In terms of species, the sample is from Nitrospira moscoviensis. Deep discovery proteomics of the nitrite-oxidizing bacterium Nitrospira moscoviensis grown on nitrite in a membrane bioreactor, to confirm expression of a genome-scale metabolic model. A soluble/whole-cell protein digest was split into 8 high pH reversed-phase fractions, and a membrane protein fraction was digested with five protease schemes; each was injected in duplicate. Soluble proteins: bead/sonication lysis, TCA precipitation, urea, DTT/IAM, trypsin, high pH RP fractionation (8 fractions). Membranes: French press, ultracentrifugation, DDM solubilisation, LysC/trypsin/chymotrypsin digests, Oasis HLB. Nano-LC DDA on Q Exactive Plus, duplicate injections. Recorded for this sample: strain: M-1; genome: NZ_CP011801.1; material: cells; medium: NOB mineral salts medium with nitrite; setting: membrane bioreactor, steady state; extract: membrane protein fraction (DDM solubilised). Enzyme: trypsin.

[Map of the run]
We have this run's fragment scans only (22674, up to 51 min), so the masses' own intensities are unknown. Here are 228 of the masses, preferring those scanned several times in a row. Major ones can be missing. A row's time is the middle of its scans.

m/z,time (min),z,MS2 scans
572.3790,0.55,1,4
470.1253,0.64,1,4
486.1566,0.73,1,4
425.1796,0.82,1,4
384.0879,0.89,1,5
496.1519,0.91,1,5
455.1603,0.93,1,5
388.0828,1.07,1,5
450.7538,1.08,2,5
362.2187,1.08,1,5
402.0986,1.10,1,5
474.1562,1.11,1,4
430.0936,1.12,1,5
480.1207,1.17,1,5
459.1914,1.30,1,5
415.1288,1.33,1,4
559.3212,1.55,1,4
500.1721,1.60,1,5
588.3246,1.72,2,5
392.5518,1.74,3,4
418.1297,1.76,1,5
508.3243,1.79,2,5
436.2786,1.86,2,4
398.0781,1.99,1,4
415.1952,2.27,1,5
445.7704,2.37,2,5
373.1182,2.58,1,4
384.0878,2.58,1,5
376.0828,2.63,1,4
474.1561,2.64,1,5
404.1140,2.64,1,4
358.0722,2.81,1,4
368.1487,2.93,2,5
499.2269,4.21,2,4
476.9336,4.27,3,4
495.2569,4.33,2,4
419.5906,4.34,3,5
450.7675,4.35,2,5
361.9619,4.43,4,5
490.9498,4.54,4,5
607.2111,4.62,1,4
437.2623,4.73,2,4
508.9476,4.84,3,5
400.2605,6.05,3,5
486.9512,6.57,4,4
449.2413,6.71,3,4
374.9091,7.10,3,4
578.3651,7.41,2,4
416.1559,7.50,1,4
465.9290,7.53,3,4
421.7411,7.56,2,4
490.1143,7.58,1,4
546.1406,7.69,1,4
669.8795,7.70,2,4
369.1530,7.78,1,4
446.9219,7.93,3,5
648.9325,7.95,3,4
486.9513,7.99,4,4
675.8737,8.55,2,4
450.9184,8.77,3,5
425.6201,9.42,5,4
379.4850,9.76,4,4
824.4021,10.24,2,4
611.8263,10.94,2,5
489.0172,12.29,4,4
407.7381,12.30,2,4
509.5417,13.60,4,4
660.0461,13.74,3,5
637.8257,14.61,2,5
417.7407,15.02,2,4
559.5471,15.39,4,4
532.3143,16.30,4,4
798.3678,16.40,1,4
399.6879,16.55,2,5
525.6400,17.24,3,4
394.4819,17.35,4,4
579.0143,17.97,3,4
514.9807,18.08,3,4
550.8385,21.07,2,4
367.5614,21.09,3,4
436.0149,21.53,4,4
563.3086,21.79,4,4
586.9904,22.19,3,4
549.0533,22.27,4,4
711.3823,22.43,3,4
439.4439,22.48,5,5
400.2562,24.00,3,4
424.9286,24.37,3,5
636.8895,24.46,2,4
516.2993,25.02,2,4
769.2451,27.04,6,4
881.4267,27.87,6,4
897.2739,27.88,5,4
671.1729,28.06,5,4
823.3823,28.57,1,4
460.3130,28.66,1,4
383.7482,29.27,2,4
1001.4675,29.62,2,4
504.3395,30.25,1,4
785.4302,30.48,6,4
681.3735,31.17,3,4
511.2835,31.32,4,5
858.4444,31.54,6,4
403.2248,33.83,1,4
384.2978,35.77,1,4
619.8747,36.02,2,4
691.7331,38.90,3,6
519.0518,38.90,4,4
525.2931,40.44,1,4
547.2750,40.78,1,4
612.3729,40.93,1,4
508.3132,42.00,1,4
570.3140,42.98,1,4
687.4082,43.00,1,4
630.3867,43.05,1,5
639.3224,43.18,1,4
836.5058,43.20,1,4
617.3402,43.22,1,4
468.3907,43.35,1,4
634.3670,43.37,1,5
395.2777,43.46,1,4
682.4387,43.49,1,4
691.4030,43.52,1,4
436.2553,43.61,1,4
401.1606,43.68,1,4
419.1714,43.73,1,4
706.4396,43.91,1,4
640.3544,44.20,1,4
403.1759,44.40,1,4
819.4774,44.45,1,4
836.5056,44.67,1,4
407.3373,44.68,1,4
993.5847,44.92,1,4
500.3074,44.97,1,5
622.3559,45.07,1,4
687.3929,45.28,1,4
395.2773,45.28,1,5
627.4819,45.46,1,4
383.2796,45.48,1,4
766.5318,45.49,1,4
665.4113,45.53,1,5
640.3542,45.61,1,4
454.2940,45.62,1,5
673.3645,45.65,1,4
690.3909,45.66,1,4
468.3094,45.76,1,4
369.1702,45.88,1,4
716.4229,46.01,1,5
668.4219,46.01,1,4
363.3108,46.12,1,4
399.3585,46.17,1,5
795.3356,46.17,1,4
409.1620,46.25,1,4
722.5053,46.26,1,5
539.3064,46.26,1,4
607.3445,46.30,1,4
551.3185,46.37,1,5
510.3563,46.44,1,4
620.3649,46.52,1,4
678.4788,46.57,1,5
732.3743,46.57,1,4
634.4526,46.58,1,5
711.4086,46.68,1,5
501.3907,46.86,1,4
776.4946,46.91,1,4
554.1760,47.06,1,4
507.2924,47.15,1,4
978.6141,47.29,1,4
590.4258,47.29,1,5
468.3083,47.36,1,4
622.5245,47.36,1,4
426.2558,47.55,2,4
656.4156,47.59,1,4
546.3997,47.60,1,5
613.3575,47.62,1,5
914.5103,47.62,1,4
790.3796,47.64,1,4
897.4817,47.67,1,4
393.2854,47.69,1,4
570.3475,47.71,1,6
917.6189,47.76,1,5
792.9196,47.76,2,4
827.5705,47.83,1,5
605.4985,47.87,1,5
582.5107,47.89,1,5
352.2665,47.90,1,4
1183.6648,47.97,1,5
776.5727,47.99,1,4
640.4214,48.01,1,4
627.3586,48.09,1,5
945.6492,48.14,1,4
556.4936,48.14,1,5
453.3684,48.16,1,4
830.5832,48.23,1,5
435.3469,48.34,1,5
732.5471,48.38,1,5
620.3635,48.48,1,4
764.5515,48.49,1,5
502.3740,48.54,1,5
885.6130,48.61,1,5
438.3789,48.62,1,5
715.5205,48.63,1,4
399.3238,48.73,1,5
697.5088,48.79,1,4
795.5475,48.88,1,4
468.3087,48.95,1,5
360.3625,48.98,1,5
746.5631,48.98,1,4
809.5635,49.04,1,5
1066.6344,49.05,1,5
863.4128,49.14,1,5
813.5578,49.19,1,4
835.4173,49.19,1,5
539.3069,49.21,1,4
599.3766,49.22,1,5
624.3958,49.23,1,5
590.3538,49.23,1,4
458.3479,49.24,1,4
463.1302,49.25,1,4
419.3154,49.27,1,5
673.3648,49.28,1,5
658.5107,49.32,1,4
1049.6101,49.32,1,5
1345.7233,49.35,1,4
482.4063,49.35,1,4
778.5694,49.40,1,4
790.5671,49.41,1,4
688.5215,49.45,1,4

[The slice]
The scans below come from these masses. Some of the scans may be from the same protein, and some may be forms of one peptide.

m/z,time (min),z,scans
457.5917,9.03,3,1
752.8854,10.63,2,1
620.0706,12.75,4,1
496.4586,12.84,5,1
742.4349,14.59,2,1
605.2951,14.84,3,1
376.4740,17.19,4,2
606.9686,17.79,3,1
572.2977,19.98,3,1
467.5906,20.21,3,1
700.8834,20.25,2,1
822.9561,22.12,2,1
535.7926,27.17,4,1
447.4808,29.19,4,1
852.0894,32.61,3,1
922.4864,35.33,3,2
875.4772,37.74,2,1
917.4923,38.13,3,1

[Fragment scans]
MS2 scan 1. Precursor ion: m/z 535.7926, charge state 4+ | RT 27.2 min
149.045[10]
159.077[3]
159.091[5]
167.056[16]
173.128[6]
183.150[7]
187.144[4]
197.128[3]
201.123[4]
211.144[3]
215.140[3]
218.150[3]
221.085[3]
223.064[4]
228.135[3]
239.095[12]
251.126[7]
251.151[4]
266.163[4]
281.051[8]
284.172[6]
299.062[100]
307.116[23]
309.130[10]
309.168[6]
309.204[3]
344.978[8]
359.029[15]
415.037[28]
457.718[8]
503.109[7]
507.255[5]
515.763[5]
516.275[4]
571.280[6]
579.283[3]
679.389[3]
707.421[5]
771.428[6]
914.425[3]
Best hit: LNMRHFDVQLIGGM[+15.9949]ILHK selected as M+2 (probable)
Protein: Protein translocase subunit SecA (secA, A0A0K2G7Q5)
Explained peaks:
- y2, 284.172
- y7, 771.428
- b2, 228.135
- b7, 914.425
- b7^2+, 457.718
- b8^2+, 507.255
- b9^2+, 571.280
- y2-H2O, 266.163
- y7-CH4SO, 707.421

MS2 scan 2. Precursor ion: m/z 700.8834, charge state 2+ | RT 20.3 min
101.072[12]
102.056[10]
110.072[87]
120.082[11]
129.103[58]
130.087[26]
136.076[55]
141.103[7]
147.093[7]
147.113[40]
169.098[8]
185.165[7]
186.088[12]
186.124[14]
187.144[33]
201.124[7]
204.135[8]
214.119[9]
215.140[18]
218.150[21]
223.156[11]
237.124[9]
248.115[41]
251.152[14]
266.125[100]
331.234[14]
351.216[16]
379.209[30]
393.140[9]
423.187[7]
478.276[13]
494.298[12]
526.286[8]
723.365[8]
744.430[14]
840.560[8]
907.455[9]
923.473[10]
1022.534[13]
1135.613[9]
Best hit: GAHLVTVNDYLAK (confident)
Protein: Protein translocase subunit SecA (secA, A0A0K2G7Q5)
Explained peaks:
- y1, 147.113
- y2, 218.150
- y3, 331.234
- y4, 494.298
- y6, 723.365
- y8, 923.473
- b3, 266.125
- b4, 379.209
- b5, 478.276
- b9, 907.455
- y1-H2O, 129.103
- y1-NH3, 130.087
- y2-NH3, 201.124
- b3-H2O, 248.115
- a2, 101.072
- a4, 351.216
- internal VN-CO, 186.124
- internal VN, 214.119
- internal HL-CO, 223.156
- internal HL, 251.152
- internal NDY, 393.140
- Imm-H, 110.072
- Imm-Y, 136.076

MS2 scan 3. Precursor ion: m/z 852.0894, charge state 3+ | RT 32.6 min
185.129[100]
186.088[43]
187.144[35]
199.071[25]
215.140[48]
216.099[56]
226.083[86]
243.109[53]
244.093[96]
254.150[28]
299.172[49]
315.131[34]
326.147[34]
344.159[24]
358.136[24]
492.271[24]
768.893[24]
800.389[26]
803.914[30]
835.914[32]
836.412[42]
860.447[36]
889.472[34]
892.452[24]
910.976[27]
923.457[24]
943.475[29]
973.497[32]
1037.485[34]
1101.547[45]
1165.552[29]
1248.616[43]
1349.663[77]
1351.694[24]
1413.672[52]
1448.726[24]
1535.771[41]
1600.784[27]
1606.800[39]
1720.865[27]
Best hit: IANENQTLASVTFQNYFRM[+15.9949]YK (probable)
Protein: Protein translocase subunit SecA (secA, A0A0K2G7Q5)
Explained peaks:
- y6, 923.457
- y7, 1037.485
- y8, 1165.552
- y10, 1413.672
- y12^2+, 800.389
- y13^2+, 835.914
- y14^2+, 892.452
- b2, 185.129
- b3, 299.172
- y7-CH4SO, 973.497
- y8-CH4SO, 1101.547
- y9-CH4SO, 1248.616
- y10-CH4SO, 1349.663
- y12-CH4SO, 1535.771
- y13-CH4SO, 1606.800
- y13-CH4SO^2+, 803.914
- y14-CH4SO^2+, 860.447
- internal ANE, 315.131
- internal NQT-H2O, 326.147
- internal NQT, 344.159
- internal NEN, 358.136
- y13^2+ isotope, 836.412

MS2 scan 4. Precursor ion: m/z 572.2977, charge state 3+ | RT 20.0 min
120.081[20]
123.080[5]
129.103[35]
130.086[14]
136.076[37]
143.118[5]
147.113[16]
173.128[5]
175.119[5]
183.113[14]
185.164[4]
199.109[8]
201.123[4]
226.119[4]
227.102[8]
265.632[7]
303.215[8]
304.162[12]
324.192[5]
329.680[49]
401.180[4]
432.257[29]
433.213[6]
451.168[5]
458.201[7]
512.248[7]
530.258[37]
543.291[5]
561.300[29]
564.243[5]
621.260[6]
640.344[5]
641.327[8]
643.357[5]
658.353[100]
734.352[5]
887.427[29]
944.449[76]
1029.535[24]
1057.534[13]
Best hit: [-17.0265]-QVLYREDGLPEERK (confident)
Protein: Protein translocase subunit SecA (secA, A0A0K2G7Q5)
Explained peaks:
- y1, 147.113
- y2, 303.215
- y3, 432.257
- y4, 561.300
- y5, 658.353
- y5^2+, 329.680
- b3, 324.192
- b5, 643.357
- b7, 887.427
- b8, 944.449
- b9, 1057.534
- y1-H2O, 129.103
- y1-NH3, 130.086
- y4-H2O, 543.291
- y5-H2O, 640.344
- y5-NH3, 641.327
- a2, 183.113
- a9, 1029.535
- internal PE-CO, 199.109
- internal PE, 227.102
- internal RED, 401.180
- internal REDG, 458.201
- internal PEER, 512.248
- internal YRED, 564.243
- Imm-Y, 136.076

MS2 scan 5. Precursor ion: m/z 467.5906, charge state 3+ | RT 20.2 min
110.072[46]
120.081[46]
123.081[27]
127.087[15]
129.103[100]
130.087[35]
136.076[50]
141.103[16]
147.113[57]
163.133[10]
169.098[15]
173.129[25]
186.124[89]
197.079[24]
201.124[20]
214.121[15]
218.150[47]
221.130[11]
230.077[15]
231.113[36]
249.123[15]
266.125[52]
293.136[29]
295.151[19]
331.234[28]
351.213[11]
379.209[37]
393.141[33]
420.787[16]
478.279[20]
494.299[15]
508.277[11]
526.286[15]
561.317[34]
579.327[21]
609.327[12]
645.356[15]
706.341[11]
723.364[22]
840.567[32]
Same neutral mass as scan 2, at another charge and at about the same time. Recurring here: scan 2's b3, b4, b5, y1, y2, y3, y4 and y6.
Best hit: GAHLVTVNDYLAK (confident)
Protein: Protein translocase subunit SecA (secA, A0A0K2G7Q5)
Explained peaks:
- y1, 147.113
- y2, 218.150
- y3, 331.234
- y4, 494.299
- y5, 609.327
- y6, 723.364
- b3, 266.125
- b4, 379.209
- b5, 478.279
- b6, 579.327
- y1-H2O, 129.103
- y1-NH3, 130.087
- y2-NH3, 201.124
- y6-NH3, 706.341
- b6-H2O, 561.317
- a4, 351.213
- internal VN-CO, 186.124
- internal VN, 214.121
- internal ND, 230.077
- internal NDY, 393.141
- Imm-H, 110.072
- Imm-Y, 136.076

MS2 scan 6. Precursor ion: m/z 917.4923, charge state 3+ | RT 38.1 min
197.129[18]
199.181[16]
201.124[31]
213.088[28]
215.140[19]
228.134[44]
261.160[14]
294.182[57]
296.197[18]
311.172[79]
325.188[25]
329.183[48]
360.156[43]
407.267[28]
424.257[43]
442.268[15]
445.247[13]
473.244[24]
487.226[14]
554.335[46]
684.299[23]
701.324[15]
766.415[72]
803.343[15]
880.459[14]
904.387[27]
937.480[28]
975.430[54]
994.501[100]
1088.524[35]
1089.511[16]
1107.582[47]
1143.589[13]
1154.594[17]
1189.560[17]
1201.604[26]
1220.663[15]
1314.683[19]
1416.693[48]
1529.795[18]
Best hit: GAVTIATNMAGRGTDILLGGNPDFLFK selected as M+1 (confident)
Protein: Protein translocase subunit SecA (secA, A0A0K2G7Q5)
Explained peaks:
- y2, 294.182
- y3, 407.267
- y4, 554.335
- y6, 766.415
- y7, 880.459
- y8, 937.480
- y9, 994.501
- y10, 1107.582
- y11, 1220.663
- y22^2+, 1154.594
- b3, 228.134
- b4, 329.183
- b5, 442.268
- b12, 1143.589
- b15, 1416.693
- b4-H2O, 311.172
- b5-H2O, 424.257
- internal TI-H2O, 197.129
- internal VT, 201.124
- internal PD, 213.088
- internal TI, 215.140
- internal FL, 261.160
- internal PDF, 360.156
- internal PDFL, 473.244

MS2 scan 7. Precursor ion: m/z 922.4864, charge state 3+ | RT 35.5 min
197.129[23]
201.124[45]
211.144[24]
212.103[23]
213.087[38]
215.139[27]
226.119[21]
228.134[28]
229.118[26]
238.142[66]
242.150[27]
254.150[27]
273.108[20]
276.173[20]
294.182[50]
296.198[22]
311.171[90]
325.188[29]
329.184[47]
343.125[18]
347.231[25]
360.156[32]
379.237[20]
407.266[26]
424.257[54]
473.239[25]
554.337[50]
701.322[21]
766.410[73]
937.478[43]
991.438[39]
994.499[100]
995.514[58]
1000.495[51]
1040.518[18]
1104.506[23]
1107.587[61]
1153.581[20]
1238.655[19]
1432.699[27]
Best hit: GAVTIATNM[+15.9949]AGRGTDILLGGNPDFLFK (probable)
Protein: Protein translocase subunit SecA (secA, A0A0K2G7Q5)
Explained peaks:
- y2, 294.182
- y3, 407.266
- y4, 554.337
- y6, 766.410
- y8, 937.478
- y9, 994.499
- y10, 1107.587
- b3, 228.134
- b4, 329.184
- b15, 1432.699
- y2-H2O, 276.173
- y22-H2O^2+, 1153.581
- b4-H2O, 311.171
- b5-H2O, 424.257
- b22-NH3^2+, 1040.518
- internal TI-H2O, 197.129
- internal VT, 201.124
- internal NP, 212.103
- internal PD, 213.087
- internal TI, 215.139
- internal DI, 229.118
- internal PDF, 360.156
- internal PDFL, 473.239

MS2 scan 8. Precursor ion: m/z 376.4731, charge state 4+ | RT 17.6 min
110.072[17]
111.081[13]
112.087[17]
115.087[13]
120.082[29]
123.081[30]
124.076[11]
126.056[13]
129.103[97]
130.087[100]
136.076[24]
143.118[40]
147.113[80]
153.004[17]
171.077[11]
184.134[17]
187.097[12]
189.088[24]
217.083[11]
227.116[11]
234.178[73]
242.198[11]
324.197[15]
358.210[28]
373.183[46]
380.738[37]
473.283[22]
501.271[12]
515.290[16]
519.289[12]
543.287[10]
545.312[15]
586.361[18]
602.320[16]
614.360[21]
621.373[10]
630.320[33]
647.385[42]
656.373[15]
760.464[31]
Best hit: SERLSGLLSRTGVK (probable)
Protein: Protein translocase subunit SecA (secA, A0A0K2G7Q5)
Explained peaks:
- y1, 147.113
- y6, 647.385
- y6^2+, 324.197
- y7, 760.464
- y7^2+, 380.738
- b2, 217.083
- b3, 373.183
- b3^2+, 187.097
- b6, 630.320
- y1-H2O, 129.103
- y1-NH3, 130.087
- a2, 189.088
- Imm-R-NH3, 112.087

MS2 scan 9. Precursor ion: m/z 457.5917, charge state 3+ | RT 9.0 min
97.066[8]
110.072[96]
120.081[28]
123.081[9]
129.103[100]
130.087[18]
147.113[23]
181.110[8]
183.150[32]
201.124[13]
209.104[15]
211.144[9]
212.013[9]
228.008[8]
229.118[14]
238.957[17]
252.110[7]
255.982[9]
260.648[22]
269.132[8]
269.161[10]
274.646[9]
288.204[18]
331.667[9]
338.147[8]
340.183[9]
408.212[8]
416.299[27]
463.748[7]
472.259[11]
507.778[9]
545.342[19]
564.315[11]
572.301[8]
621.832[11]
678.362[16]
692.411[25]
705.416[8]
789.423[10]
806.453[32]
Best hit: KVEAHNFEIRK (confident)
Protein: Protein translocase subunit SecA (secA, A0A0K2G7Q5)
Explained peaks:
- y1, 147.113
- y3, 416.299
- y4, 545.342
- y5, 692.411
- y6, 806.453
- y7^2+, 472.259
- y8^2+, 507.778
- y9^2+, 572.301
- y10^2+, 621.832
- b6^2+, 340.183
- y1-H2O, 129.103
- y1-NH3, 130.087
- y6-NH3, 789.423
- y7-NH3^2+, 463.748
- b2-NH3, 211.144
- b5-NH3^2+, 274.646
- b6-NH3^2+, 331.667
- internal AH-CO, 181.110
- internal VE-CO, 201.124
- internal AH, 209.104
- internal VE, 229.118
- internal HN, 252.110
- internal EAH, 338.147
- Imm-H, 110.072
- Imm-F, 120.081

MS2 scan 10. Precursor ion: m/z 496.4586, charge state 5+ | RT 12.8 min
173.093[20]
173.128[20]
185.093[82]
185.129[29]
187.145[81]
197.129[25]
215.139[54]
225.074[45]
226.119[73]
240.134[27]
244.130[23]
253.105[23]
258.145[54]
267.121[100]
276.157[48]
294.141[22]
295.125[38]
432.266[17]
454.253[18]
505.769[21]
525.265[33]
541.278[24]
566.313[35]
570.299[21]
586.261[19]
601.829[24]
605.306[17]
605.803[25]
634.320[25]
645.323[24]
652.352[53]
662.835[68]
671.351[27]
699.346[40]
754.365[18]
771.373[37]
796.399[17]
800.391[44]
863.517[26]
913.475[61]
Best hit: LTLNRGEEPAAPQQTVHRSDEK selected as M+2 (probable)
Protein: Protein translocase subunit SecA (secA, A0A0K2G7Q5)
Explained peaks:
- y2, 276.157
- y5, 634.320
- y6, 771.373
- y11^2+, 662.835
- b2, 215.139
- b8, 913.475
- b9^2+, 505.769
- b10^2+, 541.278
- y2-H2O, 258.145
- y10-H2O^2+, 605.306
- y10-NH3^2+, 605.803
- b2-H2O, 197.129
- a2, 187.145
- internal PAA, 240.134

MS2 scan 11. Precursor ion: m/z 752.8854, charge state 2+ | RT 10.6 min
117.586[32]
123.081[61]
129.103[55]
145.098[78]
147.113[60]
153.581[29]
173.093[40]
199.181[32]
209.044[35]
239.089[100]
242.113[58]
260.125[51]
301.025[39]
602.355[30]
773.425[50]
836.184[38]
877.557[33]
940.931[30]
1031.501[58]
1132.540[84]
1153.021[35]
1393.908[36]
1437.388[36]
Best hit: TASLTEEGNARVEK (confident)
Protein: Protein translocase subunit SecA (secA, A0A0K2G7Q5)
Explained peaks:
- y1, 147.113
- y5, 602.355
- y7, 773.425
- y9, 1031.501
- y10, 1132.540
- b2, 173.093
- b3, 260.125
- y1-H2O, 129.103
- b3-H2O, 242.113
- a2, 145.098

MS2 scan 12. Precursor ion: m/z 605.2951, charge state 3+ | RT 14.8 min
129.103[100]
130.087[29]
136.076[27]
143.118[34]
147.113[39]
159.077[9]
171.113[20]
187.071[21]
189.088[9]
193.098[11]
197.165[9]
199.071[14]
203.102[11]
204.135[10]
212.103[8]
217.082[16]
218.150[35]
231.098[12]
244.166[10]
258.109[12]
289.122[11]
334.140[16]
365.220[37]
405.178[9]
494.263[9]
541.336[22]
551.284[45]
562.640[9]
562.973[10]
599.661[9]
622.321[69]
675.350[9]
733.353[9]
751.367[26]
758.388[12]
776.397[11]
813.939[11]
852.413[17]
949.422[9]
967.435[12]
Best hit: KLAGM[+15.9949]TGTADTEAGEFAK (confident)
Protein: Protein translocase subunit SecA (secA, A0A0K2G7Q5)
Explained peaks:
- y1, 147.113
- y2, 218.150
- y3, 365.220
- y4, 494.263
- y5, 551.284
- y6, 622.321
- y7, 751.367
- y8, 852.413
- y9, 967.435
- b7, 675.350
- b8, 776.397
- y1-H2O, 129.103
- y1-NH3, 130.087
- y7-H2O, 733.353
- y9-H2O, 949.422
- b8-H2O, 758.388
- internal TG, 159.077
- internal AD, 187.071
- internal DT-CO, 189.088
- internal DT-H2O, 199.071
- internal TE-CO, 203.102
- internal DT, 217.082
- internal TE, 231.098
- internal EAG, 258.109
- internal GEF, 334.140
- internal AGEF, 405.178

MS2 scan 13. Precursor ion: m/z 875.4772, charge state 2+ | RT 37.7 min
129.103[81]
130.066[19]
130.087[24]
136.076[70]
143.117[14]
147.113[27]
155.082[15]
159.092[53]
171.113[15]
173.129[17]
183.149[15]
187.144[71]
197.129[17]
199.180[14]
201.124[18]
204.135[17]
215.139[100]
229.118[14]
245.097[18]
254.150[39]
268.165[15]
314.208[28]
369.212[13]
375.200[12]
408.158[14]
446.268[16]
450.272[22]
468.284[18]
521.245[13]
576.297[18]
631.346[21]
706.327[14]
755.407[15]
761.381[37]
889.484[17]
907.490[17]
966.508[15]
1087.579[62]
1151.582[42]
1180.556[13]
Best hit: TLVATLPM[+15.9949]YLNALEGK (confident)
Protein: Protein translocase subunit SecA (secA, A0A0K2G7Q5)
Explained peaks:
- y1, 147.113
- y2, 204.135
- y6, 631.346
- y8, 907.490
- y10, 1151.582
- y10^2+, 576.297
- b2, 215.139
- b3, 314.208
- y1-H2O, 129.103
- y1-NH3, 130.087
- y8-H2O, 889.484
- y10-CH4SO, 1087.579
- b2-H2O, 197.129
- b5-H2O, 468.284
- a2, 187.144
- internal VA-CO, 143.117
- internal VA, 171.113
- internal PM[+15.9949], 245.097
- internal PM[+15.9949]Y, 408.158
- internal LPM[+15.9949]Y, 521.245
- internal PM[+15.9949]YLNA, 706.327
- Imm-Y, 136.076

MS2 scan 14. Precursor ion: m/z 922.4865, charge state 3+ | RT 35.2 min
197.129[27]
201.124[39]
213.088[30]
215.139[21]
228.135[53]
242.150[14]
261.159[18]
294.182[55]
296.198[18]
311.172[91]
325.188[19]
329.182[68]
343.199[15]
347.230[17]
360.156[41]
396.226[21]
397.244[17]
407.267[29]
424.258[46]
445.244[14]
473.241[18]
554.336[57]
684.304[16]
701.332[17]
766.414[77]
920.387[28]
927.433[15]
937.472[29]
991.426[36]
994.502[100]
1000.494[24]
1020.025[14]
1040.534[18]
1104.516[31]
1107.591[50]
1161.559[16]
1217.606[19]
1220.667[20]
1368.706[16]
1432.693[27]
Same precursor as scan 7 and at about the same time. Shared peaks include that scan's b15, y2, y3, y4, y6, y8, y9 and y10.
Best hit: GAVTIATNM[+15.9949]AGRGTDILLGGNPDFLFK (probable)
Protein: Protein translocase subunit SecA (secA, A0A0K2G7Q5)
Explained peaks:
- y2, 294.182
- y3, 407.267
- y4, 554.336
- y6, 766.414
- y8, 937.472
- y9, 994.502
- y10, 1107.591
- y11, 1220.667
- b3, 228.135
- b4, 329.182
- b15, 1432.693
- b4-H2O, 311.172
- b5-H2O, 424.258
- b22-NH3^2+, 1040.534
- internal TI-H2O, 197.129
- internal VT, 201.124
- internal PD, 213.088
- internal TI, 215.139
- internal FL, 261.159
- internal PDF, 360.156
- internal PDFL, 473.241

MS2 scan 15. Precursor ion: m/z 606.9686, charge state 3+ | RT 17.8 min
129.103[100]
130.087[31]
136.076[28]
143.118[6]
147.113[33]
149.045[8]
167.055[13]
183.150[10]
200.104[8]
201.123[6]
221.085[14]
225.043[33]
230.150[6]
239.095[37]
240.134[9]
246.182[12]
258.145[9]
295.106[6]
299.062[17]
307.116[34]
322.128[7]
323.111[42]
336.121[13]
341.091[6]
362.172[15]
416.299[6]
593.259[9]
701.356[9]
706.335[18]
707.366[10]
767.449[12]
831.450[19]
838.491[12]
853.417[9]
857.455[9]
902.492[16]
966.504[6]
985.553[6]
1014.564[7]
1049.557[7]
Best hit: KEGYDLFAGM[+15.9949]M[+15.9949]QRIK (probable)
Protein: Protein translocase subunit SecA (secA, A0A0K2G7Q5)
Explained peaks:
- y1, 147.113
- y3, 416.299
- b2, 258.145
- b5, 593.259
- b6, 706.335
- b7, 853.417
- y1-H2O, 129.103
- y1-NH3, 130.087
- y7-CH4SO, 831.450
- y8-CH4SO, 902.492
- y9-CH4SO, 1049.557
- b2-H2O, 240.134
- a2, 230.150
- internal GYD, 336.121
- Imm-Y, 136.076

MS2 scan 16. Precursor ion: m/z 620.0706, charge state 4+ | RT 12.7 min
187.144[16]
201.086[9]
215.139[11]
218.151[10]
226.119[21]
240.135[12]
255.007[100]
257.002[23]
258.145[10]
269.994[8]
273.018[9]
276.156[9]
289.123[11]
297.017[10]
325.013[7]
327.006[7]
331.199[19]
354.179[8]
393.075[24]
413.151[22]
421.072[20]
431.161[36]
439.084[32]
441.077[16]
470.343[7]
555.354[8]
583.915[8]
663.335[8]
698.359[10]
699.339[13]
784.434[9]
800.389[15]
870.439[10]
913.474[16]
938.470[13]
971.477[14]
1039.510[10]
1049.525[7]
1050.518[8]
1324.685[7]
Best hit: LTLNRGEEPAAPQQTVHRSDEK selected as M+1 (probable)
Protein: Protein translocase subunit SecA (secA, A0A0K2G7Q5)
Explained peaks:
- y2, 276.156
- y7, 870.439
- y8, 971.477
- y11, 1324.685
- y12^2+, 698.359
- b2, 215.139
- b7, 784.434
- b8, 913.474
- y2-H2O, 258.145
- a2, 187.144

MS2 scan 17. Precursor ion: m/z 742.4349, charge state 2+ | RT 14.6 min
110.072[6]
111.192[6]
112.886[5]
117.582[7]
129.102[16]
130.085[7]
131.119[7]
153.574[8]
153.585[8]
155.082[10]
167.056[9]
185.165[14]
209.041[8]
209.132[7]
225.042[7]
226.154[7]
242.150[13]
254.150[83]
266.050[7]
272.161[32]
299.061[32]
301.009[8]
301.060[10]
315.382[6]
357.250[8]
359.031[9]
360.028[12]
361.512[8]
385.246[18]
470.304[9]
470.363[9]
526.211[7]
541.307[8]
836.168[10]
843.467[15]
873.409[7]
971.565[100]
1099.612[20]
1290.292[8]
Best hit: ATVLQPGGVTVSARK (possible)
Protein: Beta sliding clamp (dnaN, A0A0K2G663), if the peptide is right
Explained peaks:
- y10, 971.565
- y11, 1099.612
- b3, 272.161
- b4, 385.246
- y1-H2O, 129.102
- y1-NH3, 130.085
- y11-H2O^2+, 541.307
- b2-H2O, 155.082
- b3-H2O, 254.150
- a4, 357.250
- internal LQ, 242.150

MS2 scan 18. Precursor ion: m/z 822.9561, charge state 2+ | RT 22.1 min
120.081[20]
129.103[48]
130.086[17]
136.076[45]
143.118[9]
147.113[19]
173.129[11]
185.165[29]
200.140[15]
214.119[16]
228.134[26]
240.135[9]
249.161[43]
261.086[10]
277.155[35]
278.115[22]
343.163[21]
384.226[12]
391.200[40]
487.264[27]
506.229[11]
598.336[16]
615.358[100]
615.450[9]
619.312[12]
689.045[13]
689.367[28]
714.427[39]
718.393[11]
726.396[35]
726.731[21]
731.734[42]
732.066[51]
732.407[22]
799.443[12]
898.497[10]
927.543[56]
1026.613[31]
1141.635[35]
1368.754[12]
Best hit: IYNLDVNVVPTNRK (confident)
Protein: Protein translocase subunit SecA (secA, A0A0K2G7Q5)
Explained peaks:
- y1, 147.113
- y5, 615.358
- y6, 714.427
- y8, 927.543
- y9, 1026.613
- y10, 1141.635
- y12, 1368.754
- b2, 277.155
- b3, 391.200
- b5, 619.312
- y1-H2O, 129.103
- y1-NH3, 130.086
- y5-NH3, 598.336
- b4-NH3, 487.264
- a2, 249.161
- internal NL-CO, 200.140
- internal VN, 214.119
- internal NL, 228.134
- internal YN, 278.115
- internal NLD, 343.163
- internal YNLD, 506.229
- Imm-Y, 136.076

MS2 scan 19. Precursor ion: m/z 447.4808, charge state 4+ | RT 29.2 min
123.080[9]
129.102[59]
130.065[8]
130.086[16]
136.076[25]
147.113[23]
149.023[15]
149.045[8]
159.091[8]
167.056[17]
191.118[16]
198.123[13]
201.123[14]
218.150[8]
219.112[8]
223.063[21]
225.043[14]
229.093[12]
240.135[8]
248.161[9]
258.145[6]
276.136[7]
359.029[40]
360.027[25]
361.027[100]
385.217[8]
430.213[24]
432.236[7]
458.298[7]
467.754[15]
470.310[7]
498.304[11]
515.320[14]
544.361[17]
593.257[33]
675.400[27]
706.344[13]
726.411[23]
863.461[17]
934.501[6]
Against scan 15, the neutral mass is about 31.99 Da lighter. Recurring here: that scan's b2, b5, b6 and y1.
Best hit: KEGYDLFAGMMQRIK (confident)
Protein: Protein translocase subunit SecA (secA, A0A0K2G7Q5)
Explained peaks:
- y1, 147.113
- y4, 544.361
- y5, 675.400
- y7, 863.461
- y7^2+, 432.236
- y8, 934.501
- y8^2+, 467.754
- b2, 258.145
- b5, 593.257
- b6, 706.344
- y1-H2O, 129.102
- y1-NH3, 130.086
- b2-H2O, 240.135
- internal FAG, 276.136
- Imm-Y, 136.076

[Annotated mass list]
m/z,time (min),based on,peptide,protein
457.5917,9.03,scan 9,KVEAHNFEIRK,secA
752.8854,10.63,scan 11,TASLTEEGNARVEK,secA
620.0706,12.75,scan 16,LTLNRGEEPAAPQQTVHRSDEK selected as M+1,secA
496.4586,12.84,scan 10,LTLNRGEEPAAPQQTVHRSDEK selected as M+2,secA
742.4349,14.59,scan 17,ATVLQPGGVTVSARK (uncertain),"dnaN, if the peptide is right"
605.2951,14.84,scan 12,KLAGM[+15.9949]TGTADTEAGEFAK,secA
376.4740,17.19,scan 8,SERLSGLLSRTGVK,secA
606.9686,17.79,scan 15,KEGYDLFAGM[+15.9949]M[+15.9949]QRIK,secA
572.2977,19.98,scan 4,[-17.0265]-QVLYREDGLPEERK,secA
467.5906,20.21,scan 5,GAHLVTVNDYLAK,secA
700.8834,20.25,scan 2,GAHLVTVNDYLAK,secA
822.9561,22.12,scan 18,IYNLDVNVVPTNRK,secA
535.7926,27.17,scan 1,LNMRHFDVQLIGGM[+15.9949]ILHK selected as M+2,secA
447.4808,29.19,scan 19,KEGYDLFAGMMQRIK,secA
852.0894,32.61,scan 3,IANENQTLASVTFQNYFRM[+15.9949]YK,secA
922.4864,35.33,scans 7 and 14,GAVTIATNM[+15.9949]AGRGTDILLGGNPDFLFK,secA
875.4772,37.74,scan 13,TLVATLPM[+15.9949]YLNALEGK,secA
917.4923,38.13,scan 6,GAVTIATNMAGRGTDILLGGNPDFLFK selected as M+1,secA

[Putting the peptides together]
- Scans 1, 2, 3, 4, 5, 6, 7, 8, 9, 10, 11, 12, 13, 14, 15, 16, 18 and 19: 13 peptides of Protein translocase subunit SecA (secA, A0A0K2G7Q5). These scans cover residues 79-96, 109-137, 279-292, 366-418, 463-476, 499-539, 642-652, 816-830 and 865-886 of its 907 residues.